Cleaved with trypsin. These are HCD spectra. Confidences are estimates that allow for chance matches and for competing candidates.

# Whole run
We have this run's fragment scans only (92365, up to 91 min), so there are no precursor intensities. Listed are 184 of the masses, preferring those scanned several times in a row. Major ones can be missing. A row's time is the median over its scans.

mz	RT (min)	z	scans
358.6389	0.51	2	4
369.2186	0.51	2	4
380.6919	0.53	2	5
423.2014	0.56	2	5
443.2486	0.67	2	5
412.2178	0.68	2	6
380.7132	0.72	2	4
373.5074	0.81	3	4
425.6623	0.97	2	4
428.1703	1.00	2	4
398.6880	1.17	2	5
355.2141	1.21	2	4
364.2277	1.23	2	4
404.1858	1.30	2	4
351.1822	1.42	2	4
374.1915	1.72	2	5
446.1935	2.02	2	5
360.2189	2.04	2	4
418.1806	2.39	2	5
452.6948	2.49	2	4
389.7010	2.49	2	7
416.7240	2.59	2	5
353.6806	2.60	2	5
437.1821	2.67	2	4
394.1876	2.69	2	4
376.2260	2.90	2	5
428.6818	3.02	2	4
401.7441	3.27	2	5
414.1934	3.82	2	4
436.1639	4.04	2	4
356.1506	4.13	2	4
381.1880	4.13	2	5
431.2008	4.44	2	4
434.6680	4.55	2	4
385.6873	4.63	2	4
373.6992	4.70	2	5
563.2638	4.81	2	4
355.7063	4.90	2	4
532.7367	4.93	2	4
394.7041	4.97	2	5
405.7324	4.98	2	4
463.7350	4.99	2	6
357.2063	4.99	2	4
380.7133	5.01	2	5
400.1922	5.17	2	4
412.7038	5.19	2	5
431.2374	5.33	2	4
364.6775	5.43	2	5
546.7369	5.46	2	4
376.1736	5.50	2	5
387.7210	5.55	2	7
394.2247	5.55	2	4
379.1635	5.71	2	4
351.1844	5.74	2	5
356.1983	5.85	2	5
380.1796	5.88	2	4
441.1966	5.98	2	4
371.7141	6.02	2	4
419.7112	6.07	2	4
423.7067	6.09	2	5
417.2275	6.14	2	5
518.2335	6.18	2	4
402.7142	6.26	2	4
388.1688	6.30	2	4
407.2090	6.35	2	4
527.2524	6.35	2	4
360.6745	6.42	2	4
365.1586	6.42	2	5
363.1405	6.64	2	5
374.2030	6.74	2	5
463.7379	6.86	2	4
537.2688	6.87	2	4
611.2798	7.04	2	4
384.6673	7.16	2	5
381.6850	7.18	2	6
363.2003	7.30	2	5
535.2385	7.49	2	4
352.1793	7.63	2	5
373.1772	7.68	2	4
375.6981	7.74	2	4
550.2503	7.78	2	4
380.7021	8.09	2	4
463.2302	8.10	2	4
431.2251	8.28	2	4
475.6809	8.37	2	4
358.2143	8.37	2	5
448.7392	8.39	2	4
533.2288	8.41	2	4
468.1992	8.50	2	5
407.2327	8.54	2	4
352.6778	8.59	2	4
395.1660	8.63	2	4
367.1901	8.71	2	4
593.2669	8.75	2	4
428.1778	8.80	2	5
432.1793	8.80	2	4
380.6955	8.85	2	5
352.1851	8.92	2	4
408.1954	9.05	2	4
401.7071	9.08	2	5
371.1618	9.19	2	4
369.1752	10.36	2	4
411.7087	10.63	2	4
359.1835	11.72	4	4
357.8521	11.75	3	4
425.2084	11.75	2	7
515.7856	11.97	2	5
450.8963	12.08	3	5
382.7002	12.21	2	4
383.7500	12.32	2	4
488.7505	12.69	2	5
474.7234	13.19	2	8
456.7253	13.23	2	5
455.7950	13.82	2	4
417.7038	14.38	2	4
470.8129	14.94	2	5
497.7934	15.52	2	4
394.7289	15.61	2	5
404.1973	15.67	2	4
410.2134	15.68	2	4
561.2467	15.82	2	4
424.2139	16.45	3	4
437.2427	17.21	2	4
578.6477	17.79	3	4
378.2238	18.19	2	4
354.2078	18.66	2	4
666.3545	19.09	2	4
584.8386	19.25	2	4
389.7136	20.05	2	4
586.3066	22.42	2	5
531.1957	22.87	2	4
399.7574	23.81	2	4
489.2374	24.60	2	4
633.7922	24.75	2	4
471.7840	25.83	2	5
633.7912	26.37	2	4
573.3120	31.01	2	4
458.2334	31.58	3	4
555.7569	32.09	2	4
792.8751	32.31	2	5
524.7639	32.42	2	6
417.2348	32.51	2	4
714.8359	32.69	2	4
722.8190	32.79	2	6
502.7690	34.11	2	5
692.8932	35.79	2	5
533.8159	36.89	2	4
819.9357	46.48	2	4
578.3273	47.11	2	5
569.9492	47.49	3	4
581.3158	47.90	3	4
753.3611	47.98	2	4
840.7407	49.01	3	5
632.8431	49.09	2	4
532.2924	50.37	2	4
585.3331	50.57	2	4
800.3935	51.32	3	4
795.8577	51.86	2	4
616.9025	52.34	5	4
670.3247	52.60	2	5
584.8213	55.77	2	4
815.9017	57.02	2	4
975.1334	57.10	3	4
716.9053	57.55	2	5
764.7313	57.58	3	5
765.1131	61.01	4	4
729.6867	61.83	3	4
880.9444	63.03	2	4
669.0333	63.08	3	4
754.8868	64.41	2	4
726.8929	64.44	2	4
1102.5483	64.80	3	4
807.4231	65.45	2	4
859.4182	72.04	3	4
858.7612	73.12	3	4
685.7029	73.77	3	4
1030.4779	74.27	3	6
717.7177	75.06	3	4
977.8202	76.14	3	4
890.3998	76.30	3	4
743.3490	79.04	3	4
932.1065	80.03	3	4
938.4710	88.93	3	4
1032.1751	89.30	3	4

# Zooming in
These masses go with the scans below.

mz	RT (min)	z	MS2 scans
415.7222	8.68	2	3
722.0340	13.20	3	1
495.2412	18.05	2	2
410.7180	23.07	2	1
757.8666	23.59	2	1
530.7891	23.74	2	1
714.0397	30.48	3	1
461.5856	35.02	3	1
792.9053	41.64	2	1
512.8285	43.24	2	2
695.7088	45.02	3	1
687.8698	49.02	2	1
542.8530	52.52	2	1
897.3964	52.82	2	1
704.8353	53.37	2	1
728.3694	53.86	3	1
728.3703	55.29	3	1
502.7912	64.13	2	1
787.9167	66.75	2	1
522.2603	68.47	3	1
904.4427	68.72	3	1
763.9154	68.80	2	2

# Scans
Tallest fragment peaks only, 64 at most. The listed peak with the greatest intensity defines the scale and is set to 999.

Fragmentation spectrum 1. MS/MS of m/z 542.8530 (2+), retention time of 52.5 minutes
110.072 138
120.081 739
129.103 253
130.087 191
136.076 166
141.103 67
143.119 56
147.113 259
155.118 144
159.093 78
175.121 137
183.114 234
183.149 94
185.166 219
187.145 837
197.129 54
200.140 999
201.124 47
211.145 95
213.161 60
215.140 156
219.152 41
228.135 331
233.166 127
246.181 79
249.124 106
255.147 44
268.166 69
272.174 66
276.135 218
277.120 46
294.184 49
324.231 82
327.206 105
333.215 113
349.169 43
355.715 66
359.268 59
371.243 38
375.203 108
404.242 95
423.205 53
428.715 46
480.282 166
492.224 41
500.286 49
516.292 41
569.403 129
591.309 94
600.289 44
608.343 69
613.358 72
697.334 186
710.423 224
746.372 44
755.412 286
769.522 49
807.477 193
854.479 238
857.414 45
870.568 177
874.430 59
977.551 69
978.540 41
Possible peptides:
1. TITSLPILVK, 0.99
Ion assignments:
y1 147.113
y2 246.181
y3 359.268
y5 569.403
y7 769.522
y8 870.568
b2 215.140
b6 613.358
y1-H2O 129.103
y1-NH3 130.087
b2-H2O 197.129
a2 187.145
internal LPI 324.231

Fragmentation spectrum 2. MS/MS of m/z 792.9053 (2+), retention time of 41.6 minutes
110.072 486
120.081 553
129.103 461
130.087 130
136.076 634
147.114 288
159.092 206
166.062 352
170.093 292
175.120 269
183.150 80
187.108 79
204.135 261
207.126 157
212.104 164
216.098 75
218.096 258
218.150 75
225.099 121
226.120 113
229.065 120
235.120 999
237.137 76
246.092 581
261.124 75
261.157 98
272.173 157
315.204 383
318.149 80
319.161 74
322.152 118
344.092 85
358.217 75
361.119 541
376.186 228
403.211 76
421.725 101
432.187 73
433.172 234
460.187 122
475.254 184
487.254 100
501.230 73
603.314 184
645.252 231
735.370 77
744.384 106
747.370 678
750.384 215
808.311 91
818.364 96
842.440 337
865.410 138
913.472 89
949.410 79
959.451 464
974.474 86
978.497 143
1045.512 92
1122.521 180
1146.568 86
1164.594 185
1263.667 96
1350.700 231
Possible peptides:
1. PHSVSVLDFGAVGDGK, 0.99
Ion assignments:
y1 147.114
y2 204.135
y3 319.161
y4 376.186
y5 475.254
y7 603.314
y8 750.384
y9 865.410
y10 978.497
y12 1164.594
y13 1263.667
y14 1350.700
y15++ 744.384
b2 235.120
b3 322.152
y1-H2O 129.103
y1-NH3 130.087
y2-NH3 187.108
y15-H2O++ 735.370
b4-H2O 403.211
a2 207.126
immonium H 110.072
immonium F 120.081

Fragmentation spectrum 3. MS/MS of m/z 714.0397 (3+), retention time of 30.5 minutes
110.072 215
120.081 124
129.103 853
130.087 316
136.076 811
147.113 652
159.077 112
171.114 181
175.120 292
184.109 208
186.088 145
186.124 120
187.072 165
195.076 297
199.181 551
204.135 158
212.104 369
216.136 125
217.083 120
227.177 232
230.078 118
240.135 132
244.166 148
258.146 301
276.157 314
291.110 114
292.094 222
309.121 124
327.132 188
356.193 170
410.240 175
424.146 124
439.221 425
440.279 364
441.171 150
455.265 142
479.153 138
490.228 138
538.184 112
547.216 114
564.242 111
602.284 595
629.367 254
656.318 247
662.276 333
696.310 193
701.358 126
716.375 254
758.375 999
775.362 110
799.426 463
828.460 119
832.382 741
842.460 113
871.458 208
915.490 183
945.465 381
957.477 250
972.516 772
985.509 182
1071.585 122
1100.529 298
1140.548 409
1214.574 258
Possible peptides:
1. ILSEASALSKPEDPFDHRK, 0.75
Ion assignments:
y1 147.113
y3 440.279
y6 799.426
y9 1140.548
y17++ 957.477
b2 227.177
y1-H2O 129.103
y1-NH3 130.087
a2 199.181
immonium H 110.072
immonium F 120.081
Apparently also in the isolation window: NPNDNIGVYYEK, 2+, precursor 713.34. Ions: b2 212.104, y2 276.157, y3 439.221, y4 602.284, y5 701.358, y6 758.375, y7 871.458, y8 985.509, y9 1100.529, y10 1214.574

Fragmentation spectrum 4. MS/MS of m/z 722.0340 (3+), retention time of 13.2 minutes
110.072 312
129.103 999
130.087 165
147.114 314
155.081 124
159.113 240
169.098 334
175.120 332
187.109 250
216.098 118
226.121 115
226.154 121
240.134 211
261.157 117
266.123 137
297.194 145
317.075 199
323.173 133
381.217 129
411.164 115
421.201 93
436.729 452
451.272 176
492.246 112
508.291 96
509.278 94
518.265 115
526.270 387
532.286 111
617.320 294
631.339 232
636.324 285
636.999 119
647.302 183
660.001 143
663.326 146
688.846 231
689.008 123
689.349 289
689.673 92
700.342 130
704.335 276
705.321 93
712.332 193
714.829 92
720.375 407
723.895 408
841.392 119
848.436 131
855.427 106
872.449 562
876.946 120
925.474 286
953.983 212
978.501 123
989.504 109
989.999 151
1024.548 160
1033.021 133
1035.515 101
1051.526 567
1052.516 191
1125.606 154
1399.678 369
Possible peptides:
1. VSAGPGPAKPETAEPKEEQNK, 0.99
Ion assignments:
y1 147.114
y2 261.157
y4 518.265
y5 647.302
y7 872.449
y7++ 436.729
y12 1399.678
y12++ 700.342
y15++ 848.436
y16++ 876.946
y17++ 925.474
y18++ 953.983
y18+++ 636.324
y19++ 989.504
y19+++ 660.001
y20++ 1033.021
b2 187.109
y1-H2O 129.103
y1-NH3 130.087
y7-NH3 855.427
y8-H2O++ 492.246
b2-H2O 169.098
b3-H2O 240.134
a2 159.113
internal SAG 216.098
internal AGP 226.121
internal PAK 297.194
internal PGPA 323.173
y19++ 13C 989.999

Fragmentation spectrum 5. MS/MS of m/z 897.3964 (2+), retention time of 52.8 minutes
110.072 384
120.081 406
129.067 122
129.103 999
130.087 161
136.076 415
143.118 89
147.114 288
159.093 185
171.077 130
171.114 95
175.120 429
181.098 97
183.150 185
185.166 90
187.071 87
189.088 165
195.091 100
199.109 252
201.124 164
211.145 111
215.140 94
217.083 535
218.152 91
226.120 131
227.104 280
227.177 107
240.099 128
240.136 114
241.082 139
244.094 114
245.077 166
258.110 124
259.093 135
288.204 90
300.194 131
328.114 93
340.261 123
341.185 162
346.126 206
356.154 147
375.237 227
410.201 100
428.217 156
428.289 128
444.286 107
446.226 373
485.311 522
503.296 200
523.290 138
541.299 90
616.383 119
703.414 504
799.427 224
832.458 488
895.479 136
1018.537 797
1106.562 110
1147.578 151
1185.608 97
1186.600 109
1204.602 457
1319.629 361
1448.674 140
Possible peptides:
1. TDEEDGEWESLQSLR, 0.99
Ion assignments:
y1 175.120
y2 288.204
y3 375.237
y4 503.296
y5 616.383
y6 703.414
y7 832.458
y8 1018.537
y9 1147.578
y10 1204.602
y11 1319.629
y12 1448.674
b2 217.083
b3 346.126
y10-H2O 1186.600
b3-H2O 328.114
a2 189.088
immonium W 159.093

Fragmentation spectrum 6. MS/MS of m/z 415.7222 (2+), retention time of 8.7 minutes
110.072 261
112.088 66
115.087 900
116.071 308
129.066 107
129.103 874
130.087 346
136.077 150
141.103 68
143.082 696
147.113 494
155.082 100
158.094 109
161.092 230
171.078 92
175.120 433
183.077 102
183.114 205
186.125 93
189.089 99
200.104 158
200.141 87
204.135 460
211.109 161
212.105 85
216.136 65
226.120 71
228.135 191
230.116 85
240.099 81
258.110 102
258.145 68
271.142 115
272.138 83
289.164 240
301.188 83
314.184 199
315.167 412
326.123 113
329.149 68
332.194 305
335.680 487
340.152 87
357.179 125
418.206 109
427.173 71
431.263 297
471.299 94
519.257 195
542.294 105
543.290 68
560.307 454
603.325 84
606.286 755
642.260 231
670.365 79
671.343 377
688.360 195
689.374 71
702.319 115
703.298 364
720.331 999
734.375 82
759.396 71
Possible peptides:
1. AAQEVQGK, 0.99
Ion assignments:
y1 147.113
y2 204.135
y3 332.194
y4 431.263
y4++ 216.136
y5 560.307
y6 688.360
y7 759.396
b2 143.082
b3 271.142
y1-H2O 129.103
y1-NH3 130.087
y2-H2O 186.125
y3-H2O 314.184
y3-NH3 315.167
y5-H2O 542.294
y6-NH3 671.343
y6-H2O++ 335.680
a2 115.087
internal AQ 200.104
internal VQ-CO 200.141
internal VQ 228.135
internal QE-CO 230.116
internal QE-H2O 240.099
internal QE 258.110
internal AQE 329.149
internal QEV 357.179

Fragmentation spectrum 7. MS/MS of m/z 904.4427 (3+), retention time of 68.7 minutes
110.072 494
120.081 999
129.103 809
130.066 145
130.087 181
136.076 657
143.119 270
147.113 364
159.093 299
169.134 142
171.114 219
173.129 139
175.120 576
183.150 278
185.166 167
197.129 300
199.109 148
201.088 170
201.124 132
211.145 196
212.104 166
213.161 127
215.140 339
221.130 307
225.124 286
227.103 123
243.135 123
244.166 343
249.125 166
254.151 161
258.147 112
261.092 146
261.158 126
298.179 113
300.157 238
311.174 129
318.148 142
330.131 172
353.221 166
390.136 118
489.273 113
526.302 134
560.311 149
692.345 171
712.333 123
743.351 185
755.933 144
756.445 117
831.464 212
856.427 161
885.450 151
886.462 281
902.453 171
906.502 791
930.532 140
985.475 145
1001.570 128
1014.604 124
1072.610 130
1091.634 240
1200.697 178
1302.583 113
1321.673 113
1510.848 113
Possible peptides:
1. AVEDEKLPLNVAEGMEELYQNYR as its M+1 isotope, 0.75
Ion assignments:
y1 175.120
y5 743.351
y6 856.427
y7 985.475
y10 1302.583
b2 171.114
b3 300.157
b9-H2O++ 489.273
a2 143.119
immonium Y 136.076

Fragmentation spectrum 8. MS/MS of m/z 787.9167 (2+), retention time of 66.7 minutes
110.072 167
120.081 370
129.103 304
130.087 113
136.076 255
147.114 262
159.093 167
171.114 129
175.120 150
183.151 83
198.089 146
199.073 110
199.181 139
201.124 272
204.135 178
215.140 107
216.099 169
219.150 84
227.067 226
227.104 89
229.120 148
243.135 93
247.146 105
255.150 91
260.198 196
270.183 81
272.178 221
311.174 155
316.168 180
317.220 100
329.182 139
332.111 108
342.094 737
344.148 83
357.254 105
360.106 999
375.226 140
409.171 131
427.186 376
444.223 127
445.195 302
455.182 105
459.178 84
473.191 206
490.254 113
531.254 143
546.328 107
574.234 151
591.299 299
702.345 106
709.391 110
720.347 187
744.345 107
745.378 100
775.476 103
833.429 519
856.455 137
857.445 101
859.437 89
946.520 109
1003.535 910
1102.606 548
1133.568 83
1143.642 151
Possible peptides:
1. QSLLNYFYTQIGK, 0.99
Ion assignments:
y1 147.114
y2 204.135
y3 317.220
y5 546.328
y6 709.391
y7 856.455
y9 1133.568
b2 216.099
b3 329.182
y1-H2O 129.103
y1-NH3 130.087
b2-H2O 198.089
b2-NH3 199.073
b3-H2O 311.174
b6-NH3 702.345
immonium F 120.081
immonium Y 136.076
Apparently also in the isolation window: EDDIVGILETDDIK, 2+, precursor 787.90. Ions: y2 260.198, b3 360.106, y3 375.226, b4 473.191, y4 490.254, y5 591.299, y6 720.347, y7 833.429, y8 946.520, y9 1003.535, y10 1102.606

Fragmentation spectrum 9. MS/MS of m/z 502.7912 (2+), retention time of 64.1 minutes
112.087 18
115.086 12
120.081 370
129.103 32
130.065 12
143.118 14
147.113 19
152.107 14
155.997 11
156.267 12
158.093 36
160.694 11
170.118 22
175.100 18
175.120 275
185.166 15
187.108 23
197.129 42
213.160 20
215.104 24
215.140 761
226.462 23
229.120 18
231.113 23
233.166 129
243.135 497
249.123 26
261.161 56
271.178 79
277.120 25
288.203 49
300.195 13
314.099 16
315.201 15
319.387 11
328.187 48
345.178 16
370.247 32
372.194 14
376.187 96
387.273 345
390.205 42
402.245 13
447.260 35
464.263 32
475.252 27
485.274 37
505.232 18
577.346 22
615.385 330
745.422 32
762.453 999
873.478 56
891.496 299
Possible peptides:
1. LEFDLVIR, 0.99
Ion assignments:
y1 175.120
y2 288.203
y3 387.273
y5 615.385
y6 762.453
y7 891.496
b2 243.135
b3 390.205
b4 505.232
y1-NH3 158.093
y2-NH3 271.178
y3-NH3 370.247
y6-NH3 745.422
b3-H2O 372.194
a2 215.140
internal LV-CO 185.166
internal LV 213.160
internal DL 229.120
internal EF-CO 249.123
internal EF 277.120
internal DLV 328.187
internal FDL 376.187
immonium R-NH3 112.087
immonium F 120.081

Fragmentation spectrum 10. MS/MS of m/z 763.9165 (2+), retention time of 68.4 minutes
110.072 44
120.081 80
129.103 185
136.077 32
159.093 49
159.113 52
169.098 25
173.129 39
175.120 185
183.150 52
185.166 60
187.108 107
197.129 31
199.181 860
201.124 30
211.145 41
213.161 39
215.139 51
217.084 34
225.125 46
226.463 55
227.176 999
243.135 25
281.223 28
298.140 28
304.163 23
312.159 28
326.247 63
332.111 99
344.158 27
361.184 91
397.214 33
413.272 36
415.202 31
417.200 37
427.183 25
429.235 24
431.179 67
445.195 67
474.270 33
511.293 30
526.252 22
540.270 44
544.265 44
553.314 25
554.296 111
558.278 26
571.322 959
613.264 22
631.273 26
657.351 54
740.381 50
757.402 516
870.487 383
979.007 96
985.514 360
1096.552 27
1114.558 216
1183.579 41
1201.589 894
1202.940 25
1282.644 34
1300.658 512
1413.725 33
Possible peptides:
1. LLVSEDLWPLGER, 0.99
Ion assignments:
y1 175.120
y2 304.163
y3 361.184
y4 474.270
y5 571.322
y6 757.402
y7 870.487
y8 985.514
y9 1114.558
y10 1201.589
y11 1300.658
b2 227.176
b3 326.247
b6 657.351
y3-NH3 344.158
y5-H2O 553.314
y5-NH3 554.296
y6-NH3 740.381
y9-H2O 1096.552
y10-H2O 1183.579
y11-H2O 1282.644
a2 199.181
internal VS-CO 159.113
internal VS-H2O 169.098
internal PL-CO 183.150
internal LV-CO 185.166
internal VS 187.108
internal PL 211.145
internal LV 213.161
internal SE 217.084
internal SED 332.111
internal DLW 415.202
internal LVSE 429.235
internal VSED 431.179
internal SEDL 445.195
immonium W 159.093

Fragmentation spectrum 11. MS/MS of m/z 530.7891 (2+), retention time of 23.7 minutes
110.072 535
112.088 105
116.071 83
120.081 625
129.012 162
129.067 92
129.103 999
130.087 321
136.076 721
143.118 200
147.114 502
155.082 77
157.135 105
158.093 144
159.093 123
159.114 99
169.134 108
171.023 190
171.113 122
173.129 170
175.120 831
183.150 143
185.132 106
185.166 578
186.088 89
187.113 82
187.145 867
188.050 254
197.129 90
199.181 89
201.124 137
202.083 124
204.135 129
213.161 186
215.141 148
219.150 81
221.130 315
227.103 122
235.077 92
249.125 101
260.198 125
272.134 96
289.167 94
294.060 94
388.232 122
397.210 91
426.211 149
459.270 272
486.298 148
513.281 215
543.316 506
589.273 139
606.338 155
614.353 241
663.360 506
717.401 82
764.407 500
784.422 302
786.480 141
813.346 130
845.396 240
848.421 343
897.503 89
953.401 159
Possible peptides:
1. VLSM[Oxidation]APGLEK, 0.90
Ion assignments:
y1 147.114
y5 543.316
y6 614.353
y8 848.421
b2 213.161
y1-H2O 129.103
y1-NH3 130.087
y8-CH4SO 784.422
y9-CH4SO 897.503
a2 185.166

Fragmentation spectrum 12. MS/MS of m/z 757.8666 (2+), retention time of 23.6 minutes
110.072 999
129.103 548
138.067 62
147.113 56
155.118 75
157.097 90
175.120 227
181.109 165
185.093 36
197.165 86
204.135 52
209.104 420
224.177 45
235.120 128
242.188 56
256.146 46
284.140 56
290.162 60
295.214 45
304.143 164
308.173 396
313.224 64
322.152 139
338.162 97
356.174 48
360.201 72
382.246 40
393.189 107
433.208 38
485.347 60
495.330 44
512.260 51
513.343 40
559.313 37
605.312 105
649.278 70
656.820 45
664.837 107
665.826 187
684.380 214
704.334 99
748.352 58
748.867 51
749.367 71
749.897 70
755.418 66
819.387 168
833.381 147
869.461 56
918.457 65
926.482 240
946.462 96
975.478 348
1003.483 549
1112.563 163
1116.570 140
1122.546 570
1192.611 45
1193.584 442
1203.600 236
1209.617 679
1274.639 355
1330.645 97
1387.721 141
Possible peptides:
1. SPHAFGVAVSEEER, 0.99
Ion assignments:
y1 175.120
y3 433.208
y5 649.278
y6 748.352
y7 819.387
y8 918.457
y9 975.478
y10 1122.546
y11 1193.584
y12 1330.645
y12++ 665.826
b2 185.093
b3 322.152
b4 393.189
y12-H2O++ 656.820
b3-H2O 304.143
a2 157.097
prec-H2O++ 748.867
internal HAF 356.174
immonium H 110.072
prec-H2O++ 13C 749.367

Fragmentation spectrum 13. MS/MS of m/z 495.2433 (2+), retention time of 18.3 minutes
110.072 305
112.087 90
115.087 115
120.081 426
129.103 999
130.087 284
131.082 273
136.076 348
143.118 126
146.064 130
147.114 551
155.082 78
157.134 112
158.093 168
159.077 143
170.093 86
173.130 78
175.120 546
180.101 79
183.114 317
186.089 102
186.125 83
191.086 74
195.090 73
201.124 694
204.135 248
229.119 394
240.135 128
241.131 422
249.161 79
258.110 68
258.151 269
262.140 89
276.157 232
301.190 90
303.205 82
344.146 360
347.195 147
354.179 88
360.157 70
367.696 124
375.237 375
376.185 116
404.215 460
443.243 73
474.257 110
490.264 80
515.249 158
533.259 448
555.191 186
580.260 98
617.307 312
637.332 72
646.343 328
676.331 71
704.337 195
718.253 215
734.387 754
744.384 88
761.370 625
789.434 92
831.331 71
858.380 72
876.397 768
Possible peptides:
1. LDDIEGAEK, 0.99
Ion assignments:
y1 147.114
y2 276.157
y3 347.195
y4 404.215
y5 533.259
y6 646.343
y7 761.370
y8 876.397
b2 229.119
b3 344.146
y1-H2O 129.103
y1-NH3 130.087
y5-H2O 515.249
y8-H2O 858.380
a2 201.124
internal EGA 258.110

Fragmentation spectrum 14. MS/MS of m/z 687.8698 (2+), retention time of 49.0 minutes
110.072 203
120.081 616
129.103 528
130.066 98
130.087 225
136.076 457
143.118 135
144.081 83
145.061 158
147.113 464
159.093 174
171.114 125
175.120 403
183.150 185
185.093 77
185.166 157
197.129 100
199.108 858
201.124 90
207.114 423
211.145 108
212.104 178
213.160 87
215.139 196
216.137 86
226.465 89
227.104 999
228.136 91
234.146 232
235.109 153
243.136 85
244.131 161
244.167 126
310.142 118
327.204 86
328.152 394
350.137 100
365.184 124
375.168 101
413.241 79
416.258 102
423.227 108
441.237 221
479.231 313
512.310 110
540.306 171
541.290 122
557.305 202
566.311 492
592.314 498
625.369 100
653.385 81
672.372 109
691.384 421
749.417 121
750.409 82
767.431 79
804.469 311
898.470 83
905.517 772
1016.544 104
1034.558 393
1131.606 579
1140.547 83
Possible peptides:
1. SGVPETLVLNMSK, 0.99
Ion assignments:
y1 147.113
y2 234.146
y3 365.184
y4 479.231
y5 592.314
y6 691.384
y7 804.469
y8 905.517
y9 1034.558
y10 1131.606
y10++ 566.311
b2 145.061
b3 244.131
y1-H2O 129.103
y1-NH3 130.087
y9-H2O 1016.544
y10-H2O++ 557.305
a3 216.137
internal PET-H2O 310.142
internal VLN 327.204
internal PET 328.152
internal PETL 441.237
internal PETLV 540.306
internal PETLVL 653.385

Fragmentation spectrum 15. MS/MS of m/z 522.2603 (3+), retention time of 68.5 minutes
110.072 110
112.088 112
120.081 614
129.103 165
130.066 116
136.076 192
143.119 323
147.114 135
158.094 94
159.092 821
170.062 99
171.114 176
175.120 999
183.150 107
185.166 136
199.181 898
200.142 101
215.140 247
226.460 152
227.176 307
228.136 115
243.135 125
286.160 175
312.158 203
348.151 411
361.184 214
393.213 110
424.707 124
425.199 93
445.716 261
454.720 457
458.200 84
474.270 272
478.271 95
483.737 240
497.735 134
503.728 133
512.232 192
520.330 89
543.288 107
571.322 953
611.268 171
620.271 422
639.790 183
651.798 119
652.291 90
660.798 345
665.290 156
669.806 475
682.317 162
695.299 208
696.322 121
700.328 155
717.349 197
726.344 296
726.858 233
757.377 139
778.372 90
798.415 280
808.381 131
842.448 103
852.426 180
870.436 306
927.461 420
Compared with scan 10, this peptide measures about 37.94 Da heavier. Shared peaks include that scan's b2, y1, y3, y4 and y5. Shifted by that mass: scan 10's b6 to 695.299.
Possible peptides:
1. LLVSEDLWPLGER, carrying a calcium ion in place of two protons (+37.947 Da) at an undetermined site, 0.90
Ion assignments:
y1 175.120
y3 361.184
y4 474.270
y5 571.322
y5++ 286.160
y8++ 512.232
y10++ 620.271
y11++ 669.806
y12++ 726.344
b2 227.176
b6 695.299
b7 808.381
y1-NH3 158.094
y8-NH3++ 503.728
y10-H2O++ 611.268
y11-H2O++ 660.798
y12-H2O++ 717.349
a2 199.181
internal LG-CO 143.119
internal LG 171.114
immonium R-NH3 112.088
immonium W 159.092

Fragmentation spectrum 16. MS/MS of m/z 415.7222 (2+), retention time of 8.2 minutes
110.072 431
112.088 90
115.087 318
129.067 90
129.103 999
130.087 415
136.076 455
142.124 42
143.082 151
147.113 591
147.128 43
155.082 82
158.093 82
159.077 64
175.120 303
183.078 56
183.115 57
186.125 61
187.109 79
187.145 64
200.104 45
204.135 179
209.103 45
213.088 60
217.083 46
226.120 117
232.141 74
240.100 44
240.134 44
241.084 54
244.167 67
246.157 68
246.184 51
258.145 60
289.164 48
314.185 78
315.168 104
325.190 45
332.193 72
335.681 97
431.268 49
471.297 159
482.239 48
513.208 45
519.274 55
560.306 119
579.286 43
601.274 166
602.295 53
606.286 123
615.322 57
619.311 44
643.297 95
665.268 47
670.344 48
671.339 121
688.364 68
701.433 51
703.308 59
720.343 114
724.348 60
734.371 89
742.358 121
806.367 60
The same precursor as scan 6. The peaks in common include that scan's b2, y1, y2, y3, y5 and y6.
Possible peptides:
1. AAQEVQGK, 0.95
Ion assignments:
y1 147.113
y2 204.135
y3 332.193
y5 560.306
y6 688.364
b2 143.082
y1-H2O 129.103
y1-NH3 130.087
y2-H2O 186.125
y2-NH3 187.109
y3-H2O 314.185
y3-NH3 315.168
y6-NH3 671.339
y6-H2O++ 335.681
a2 115.087

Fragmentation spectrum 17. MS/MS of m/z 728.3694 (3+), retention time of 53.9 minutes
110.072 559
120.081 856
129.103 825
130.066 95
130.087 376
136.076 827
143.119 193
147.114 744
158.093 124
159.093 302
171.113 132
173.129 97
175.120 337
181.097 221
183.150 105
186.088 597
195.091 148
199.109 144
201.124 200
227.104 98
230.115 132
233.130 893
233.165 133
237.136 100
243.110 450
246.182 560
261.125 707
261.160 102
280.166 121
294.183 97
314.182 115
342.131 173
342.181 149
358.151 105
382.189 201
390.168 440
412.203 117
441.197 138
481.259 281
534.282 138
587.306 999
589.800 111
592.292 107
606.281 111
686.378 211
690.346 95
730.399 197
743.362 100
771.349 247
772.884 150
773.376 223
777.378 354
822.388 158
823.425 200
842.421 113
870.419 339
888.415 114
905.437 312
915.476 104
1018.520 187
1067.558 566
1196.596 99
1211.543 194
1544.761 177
Possible peptides:
1. NAGVPTVPGSDGLLQSTEEGVR, 0.90
Ion assignments:
y1 175.120
y6 690.346
y7 777.378
y8 905.437
y9 1018.520
y15 1544.761
y15++ 772.884
b2 186.088
b3 243.110
b4 342.181
y3-NH3 314.182
y8-NH3 888.415
a2 158.093

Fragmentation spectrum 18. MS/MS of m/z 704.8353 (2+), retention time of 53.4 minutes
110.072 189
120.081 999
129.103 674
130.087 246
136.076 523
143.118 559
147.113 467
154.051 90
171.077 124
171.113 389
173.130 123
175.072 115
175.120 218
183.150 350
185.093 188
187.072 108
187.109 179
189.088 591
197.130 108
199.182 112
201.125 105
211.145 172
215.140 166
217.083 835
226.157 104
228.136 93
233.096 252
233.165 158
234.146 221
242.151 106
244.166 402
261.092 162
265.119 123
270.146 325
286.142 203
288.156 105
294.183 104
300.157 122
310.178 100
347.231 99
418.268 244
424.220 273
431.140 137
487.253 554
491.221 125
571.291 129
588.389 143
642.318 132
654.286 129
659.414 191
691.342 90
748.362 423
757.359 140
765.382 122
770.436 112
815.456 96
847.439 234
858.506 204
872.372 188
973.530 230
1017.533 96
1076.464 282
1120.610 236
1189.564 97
Possible peptides:
1. EMMGLVGGFPGGEK, 0.99
Ion assignments:
y1 147.113
y5 487.253
y7 691.342
y8 748.362
y9 847.439
y9++ 424.220
y11 1017.533
b2 261.092
y1-H2O 129.103
y1-NH3 130.087
b4-H2O 431.140
a2 233.096
immonium F 120.081
Apparently also in the isolation window: SELGFDDAFNYK, 2+, precursor 703.32. Ions: b2 217.083, y2 310.178, y4 571.291, y6 757.359, y9 1076.464, y10 1189.564

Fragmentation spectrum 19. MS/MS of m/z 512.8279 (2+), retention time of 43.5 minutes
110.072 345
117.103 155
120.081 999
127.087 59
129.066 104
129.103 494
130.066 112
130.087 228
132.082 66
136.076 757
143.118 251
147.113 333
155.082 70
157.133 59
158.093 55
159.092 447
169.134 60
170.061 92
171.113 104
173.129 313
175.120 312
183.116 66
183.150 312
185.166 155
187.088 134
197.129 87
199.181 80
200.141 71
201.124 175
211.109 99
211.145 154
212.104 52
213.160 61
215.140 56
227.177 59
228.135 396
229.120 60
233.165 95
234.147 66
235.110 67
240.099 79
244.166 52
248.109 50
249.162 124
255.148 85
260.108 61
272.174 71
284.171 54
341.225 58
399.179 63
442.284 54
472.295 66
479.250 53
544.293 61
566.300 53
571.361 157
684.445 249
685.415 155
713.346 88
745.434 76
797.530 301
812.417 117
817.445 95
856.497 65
Possible peptides:
1. VQIIVISPR, 0.99
Ion assignments:
y1 175.120
y2 272.174
y4 472.295
y5 571.361
y6 684.445
y7 797.530
b2 228.135
b3 341.225
y1-NH3 158.093
y2-NH3 255.148
b2-NH3 211.109
a2 200.141

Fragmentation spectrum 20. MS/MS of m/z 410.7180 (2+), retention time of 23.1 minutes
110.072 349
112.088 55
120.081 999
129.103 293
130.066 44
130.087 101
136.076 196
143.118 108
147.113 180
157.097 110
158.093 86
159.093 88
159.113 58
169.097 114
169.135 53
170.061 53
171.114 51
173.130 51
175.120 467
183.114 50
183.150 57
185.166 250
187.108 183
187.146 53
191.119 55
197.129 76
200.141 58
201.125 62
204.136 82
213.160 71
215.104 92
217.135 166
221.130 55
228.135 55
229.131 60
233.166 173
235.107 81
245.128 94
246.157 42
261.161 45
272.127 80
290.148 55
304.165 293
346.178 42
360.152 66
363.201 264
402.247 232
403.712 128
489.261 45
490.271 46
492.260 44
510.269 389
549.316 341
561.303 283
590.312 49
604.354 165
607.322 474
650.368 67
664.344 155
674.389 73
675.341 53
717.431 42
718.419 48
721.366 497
Possible peptides:
1. VGDFGVAR, 0.95
Ion assignments:
y1 175.120
y2 246.157
y4 402.247
y5 549.316
y6 664.344
y7 721.366
b2 157.097
b3 272.127
y1-NH3 158.093
y2-NH3 229.131
a2 129.103
internal GVA 228.135
internal FGV 304.165
immonium R-NH3 112.088
immonium F 120.081

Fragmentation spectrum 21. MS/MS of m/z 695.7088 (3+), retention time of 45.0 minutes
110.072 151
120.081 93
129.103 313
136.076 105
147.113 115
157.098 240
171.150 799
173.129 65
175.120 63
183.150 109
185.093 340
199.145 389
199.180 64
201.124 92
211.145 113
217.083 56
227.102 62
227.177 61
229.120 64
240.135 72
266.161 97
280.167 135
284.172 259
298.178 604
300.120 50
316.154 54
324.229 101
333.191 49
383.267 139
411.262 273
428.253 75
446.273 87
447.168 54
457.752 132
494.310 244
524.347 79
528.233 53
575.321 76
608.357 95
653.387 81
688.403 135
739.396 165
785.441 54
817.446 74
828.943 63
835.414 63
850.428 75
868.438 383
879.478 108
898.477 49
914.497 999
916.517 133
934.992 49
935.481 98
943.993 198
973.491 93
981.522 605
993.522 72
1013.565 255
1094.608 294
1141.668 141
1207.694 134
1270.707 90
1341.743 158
Possible peptides:
1. VVETSEVAEKVPELEIASR, 0.99
Ion assignments:
y1 175.120
y3 333.191
y4 446.273
y5 575.321
y6 688.403
y7 817.446
y8 914.497
y8++ 457.752
y9 1013.565
y10 1141.668
y11 1270.707
y12 1341.743
y14++ 785.441
y15++ 828.943
y16++ 879.478
y17++ 943.993
y18++ 993.522
b2 199.145
y17-H2O++ 934.992
y17-NH3++ 935.481
a2 171.150
internal VE-CO 201.124
internal SE 217.083
internal PE 227.102
internal VE 229.120
internal SEV 316.154
internal VAEK 428.253

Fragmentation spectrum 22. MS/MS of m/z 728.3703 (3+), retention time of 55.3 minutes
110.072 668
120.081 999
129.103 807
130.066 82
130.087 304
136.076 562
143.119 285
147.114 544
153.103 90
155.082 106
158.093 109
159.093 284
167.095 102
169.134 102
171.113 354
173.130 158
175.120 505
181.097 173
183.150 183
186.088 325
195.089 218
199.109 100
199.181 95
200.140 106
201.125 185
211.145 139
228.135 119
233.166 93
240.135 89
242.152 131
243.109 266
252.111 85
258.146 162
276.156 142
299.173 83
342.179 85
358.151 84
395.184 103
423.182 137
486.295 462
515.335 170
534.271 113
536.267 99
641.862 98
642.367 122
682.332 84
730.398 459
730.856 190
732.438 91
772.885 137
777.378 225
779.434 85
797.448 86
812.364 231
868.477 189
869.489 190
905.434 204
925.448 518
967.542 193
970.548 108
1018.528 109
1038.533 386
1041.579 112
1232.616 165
The same precursor as scan 17. Shared peaks include scan 17's b2, b3, b4, y1, y7, y8, y9 and y15++.
Possible peptides:
1. NAGVPTVPGSDGLLQSTEEGVR, 0.90
Ion assignments:
y1 175.120
y7 777.378
y8 905.434
y9 1018.528
y15++ 772.885
b2 186.088
b3 243.109
b4 342.179
a2 158.093

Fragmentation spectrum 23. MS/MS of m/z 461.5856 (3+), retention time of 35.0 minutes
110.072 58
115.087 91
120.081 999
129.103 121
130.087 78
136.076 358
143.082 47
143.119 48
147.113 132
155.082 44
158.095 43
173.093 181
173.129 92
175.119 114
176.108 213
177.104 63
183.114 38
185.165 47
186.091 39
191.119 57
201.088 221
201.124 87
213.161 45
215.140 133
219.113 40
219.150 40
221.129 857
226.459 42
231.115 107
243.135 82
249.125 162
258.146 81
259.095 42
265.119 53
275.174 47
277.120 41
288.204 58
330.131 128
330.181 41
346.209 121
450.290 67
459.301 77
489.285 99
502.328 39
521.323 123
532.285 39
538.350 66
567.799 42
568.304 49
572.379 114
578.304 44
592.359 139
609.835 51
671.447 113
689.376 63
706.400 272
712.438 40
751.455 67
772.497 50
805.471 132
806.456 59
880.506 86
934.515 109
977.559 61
Possible peptides:
1. IEYPENVHLIR, 0.99
Ion assignments:
y1 175.119
y2 288.204
y4 538.350
y6 751.455
y7 880.506
y8 977.559
y8++ 489.285
b2 243.135
y1-NH3 158.095
y4-NH3 521.323
a2 215.140
immonium H 110.072
immonium Y 136.076

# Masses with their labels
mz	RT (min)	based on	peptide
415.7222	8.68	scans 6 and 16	AAQEVQGK
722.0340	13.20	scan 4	VSAGPGPAKPETAEPKEEQNK
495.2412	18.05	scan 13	LDDIEGAEK
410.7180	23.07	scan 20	VGDFGVAR
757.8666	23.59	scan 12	SPHAFGVAVSEEER
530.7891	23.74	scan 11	VLSM[Oxidation]APGLEK
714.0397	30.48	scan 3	ILSEASALSKPEDPFDHRK (uncertain)
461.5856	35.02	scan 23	IEYPENVHLIR
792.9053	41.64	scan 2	PHSVSVLDFGAVGDGK
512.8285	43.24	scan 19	VQIIVISPR
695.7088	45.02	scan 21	VVETSEVAEKVPELEIASR
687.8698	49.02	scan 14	SGVPETLVLNMSK
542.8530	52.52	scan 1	TITSLPILVK
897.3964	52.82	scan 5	TDEEDGEWESLQSLR
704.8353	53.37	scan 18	EMMGLVGGFPGGEK
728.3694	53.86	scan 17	NAGVPTVPGSDGLLQSTEEGVR
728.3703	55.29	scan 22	NAGVPTVPGSDGLLQSTEEGVR
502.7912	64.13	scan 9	LEFDLVIR
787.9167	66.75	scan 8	QSLLNYFYTQIGK
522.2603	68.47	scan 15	LLVSEDLWPLGER, carrying a calcium ion in place of two protons (+37.947 Da) at an undetermined site
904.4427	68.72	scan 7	AVEDEKLPLNVAEGMEELYQNYR as its M+1 isotope (uncertain)
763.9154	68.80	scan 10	LLVSEDLWPLGER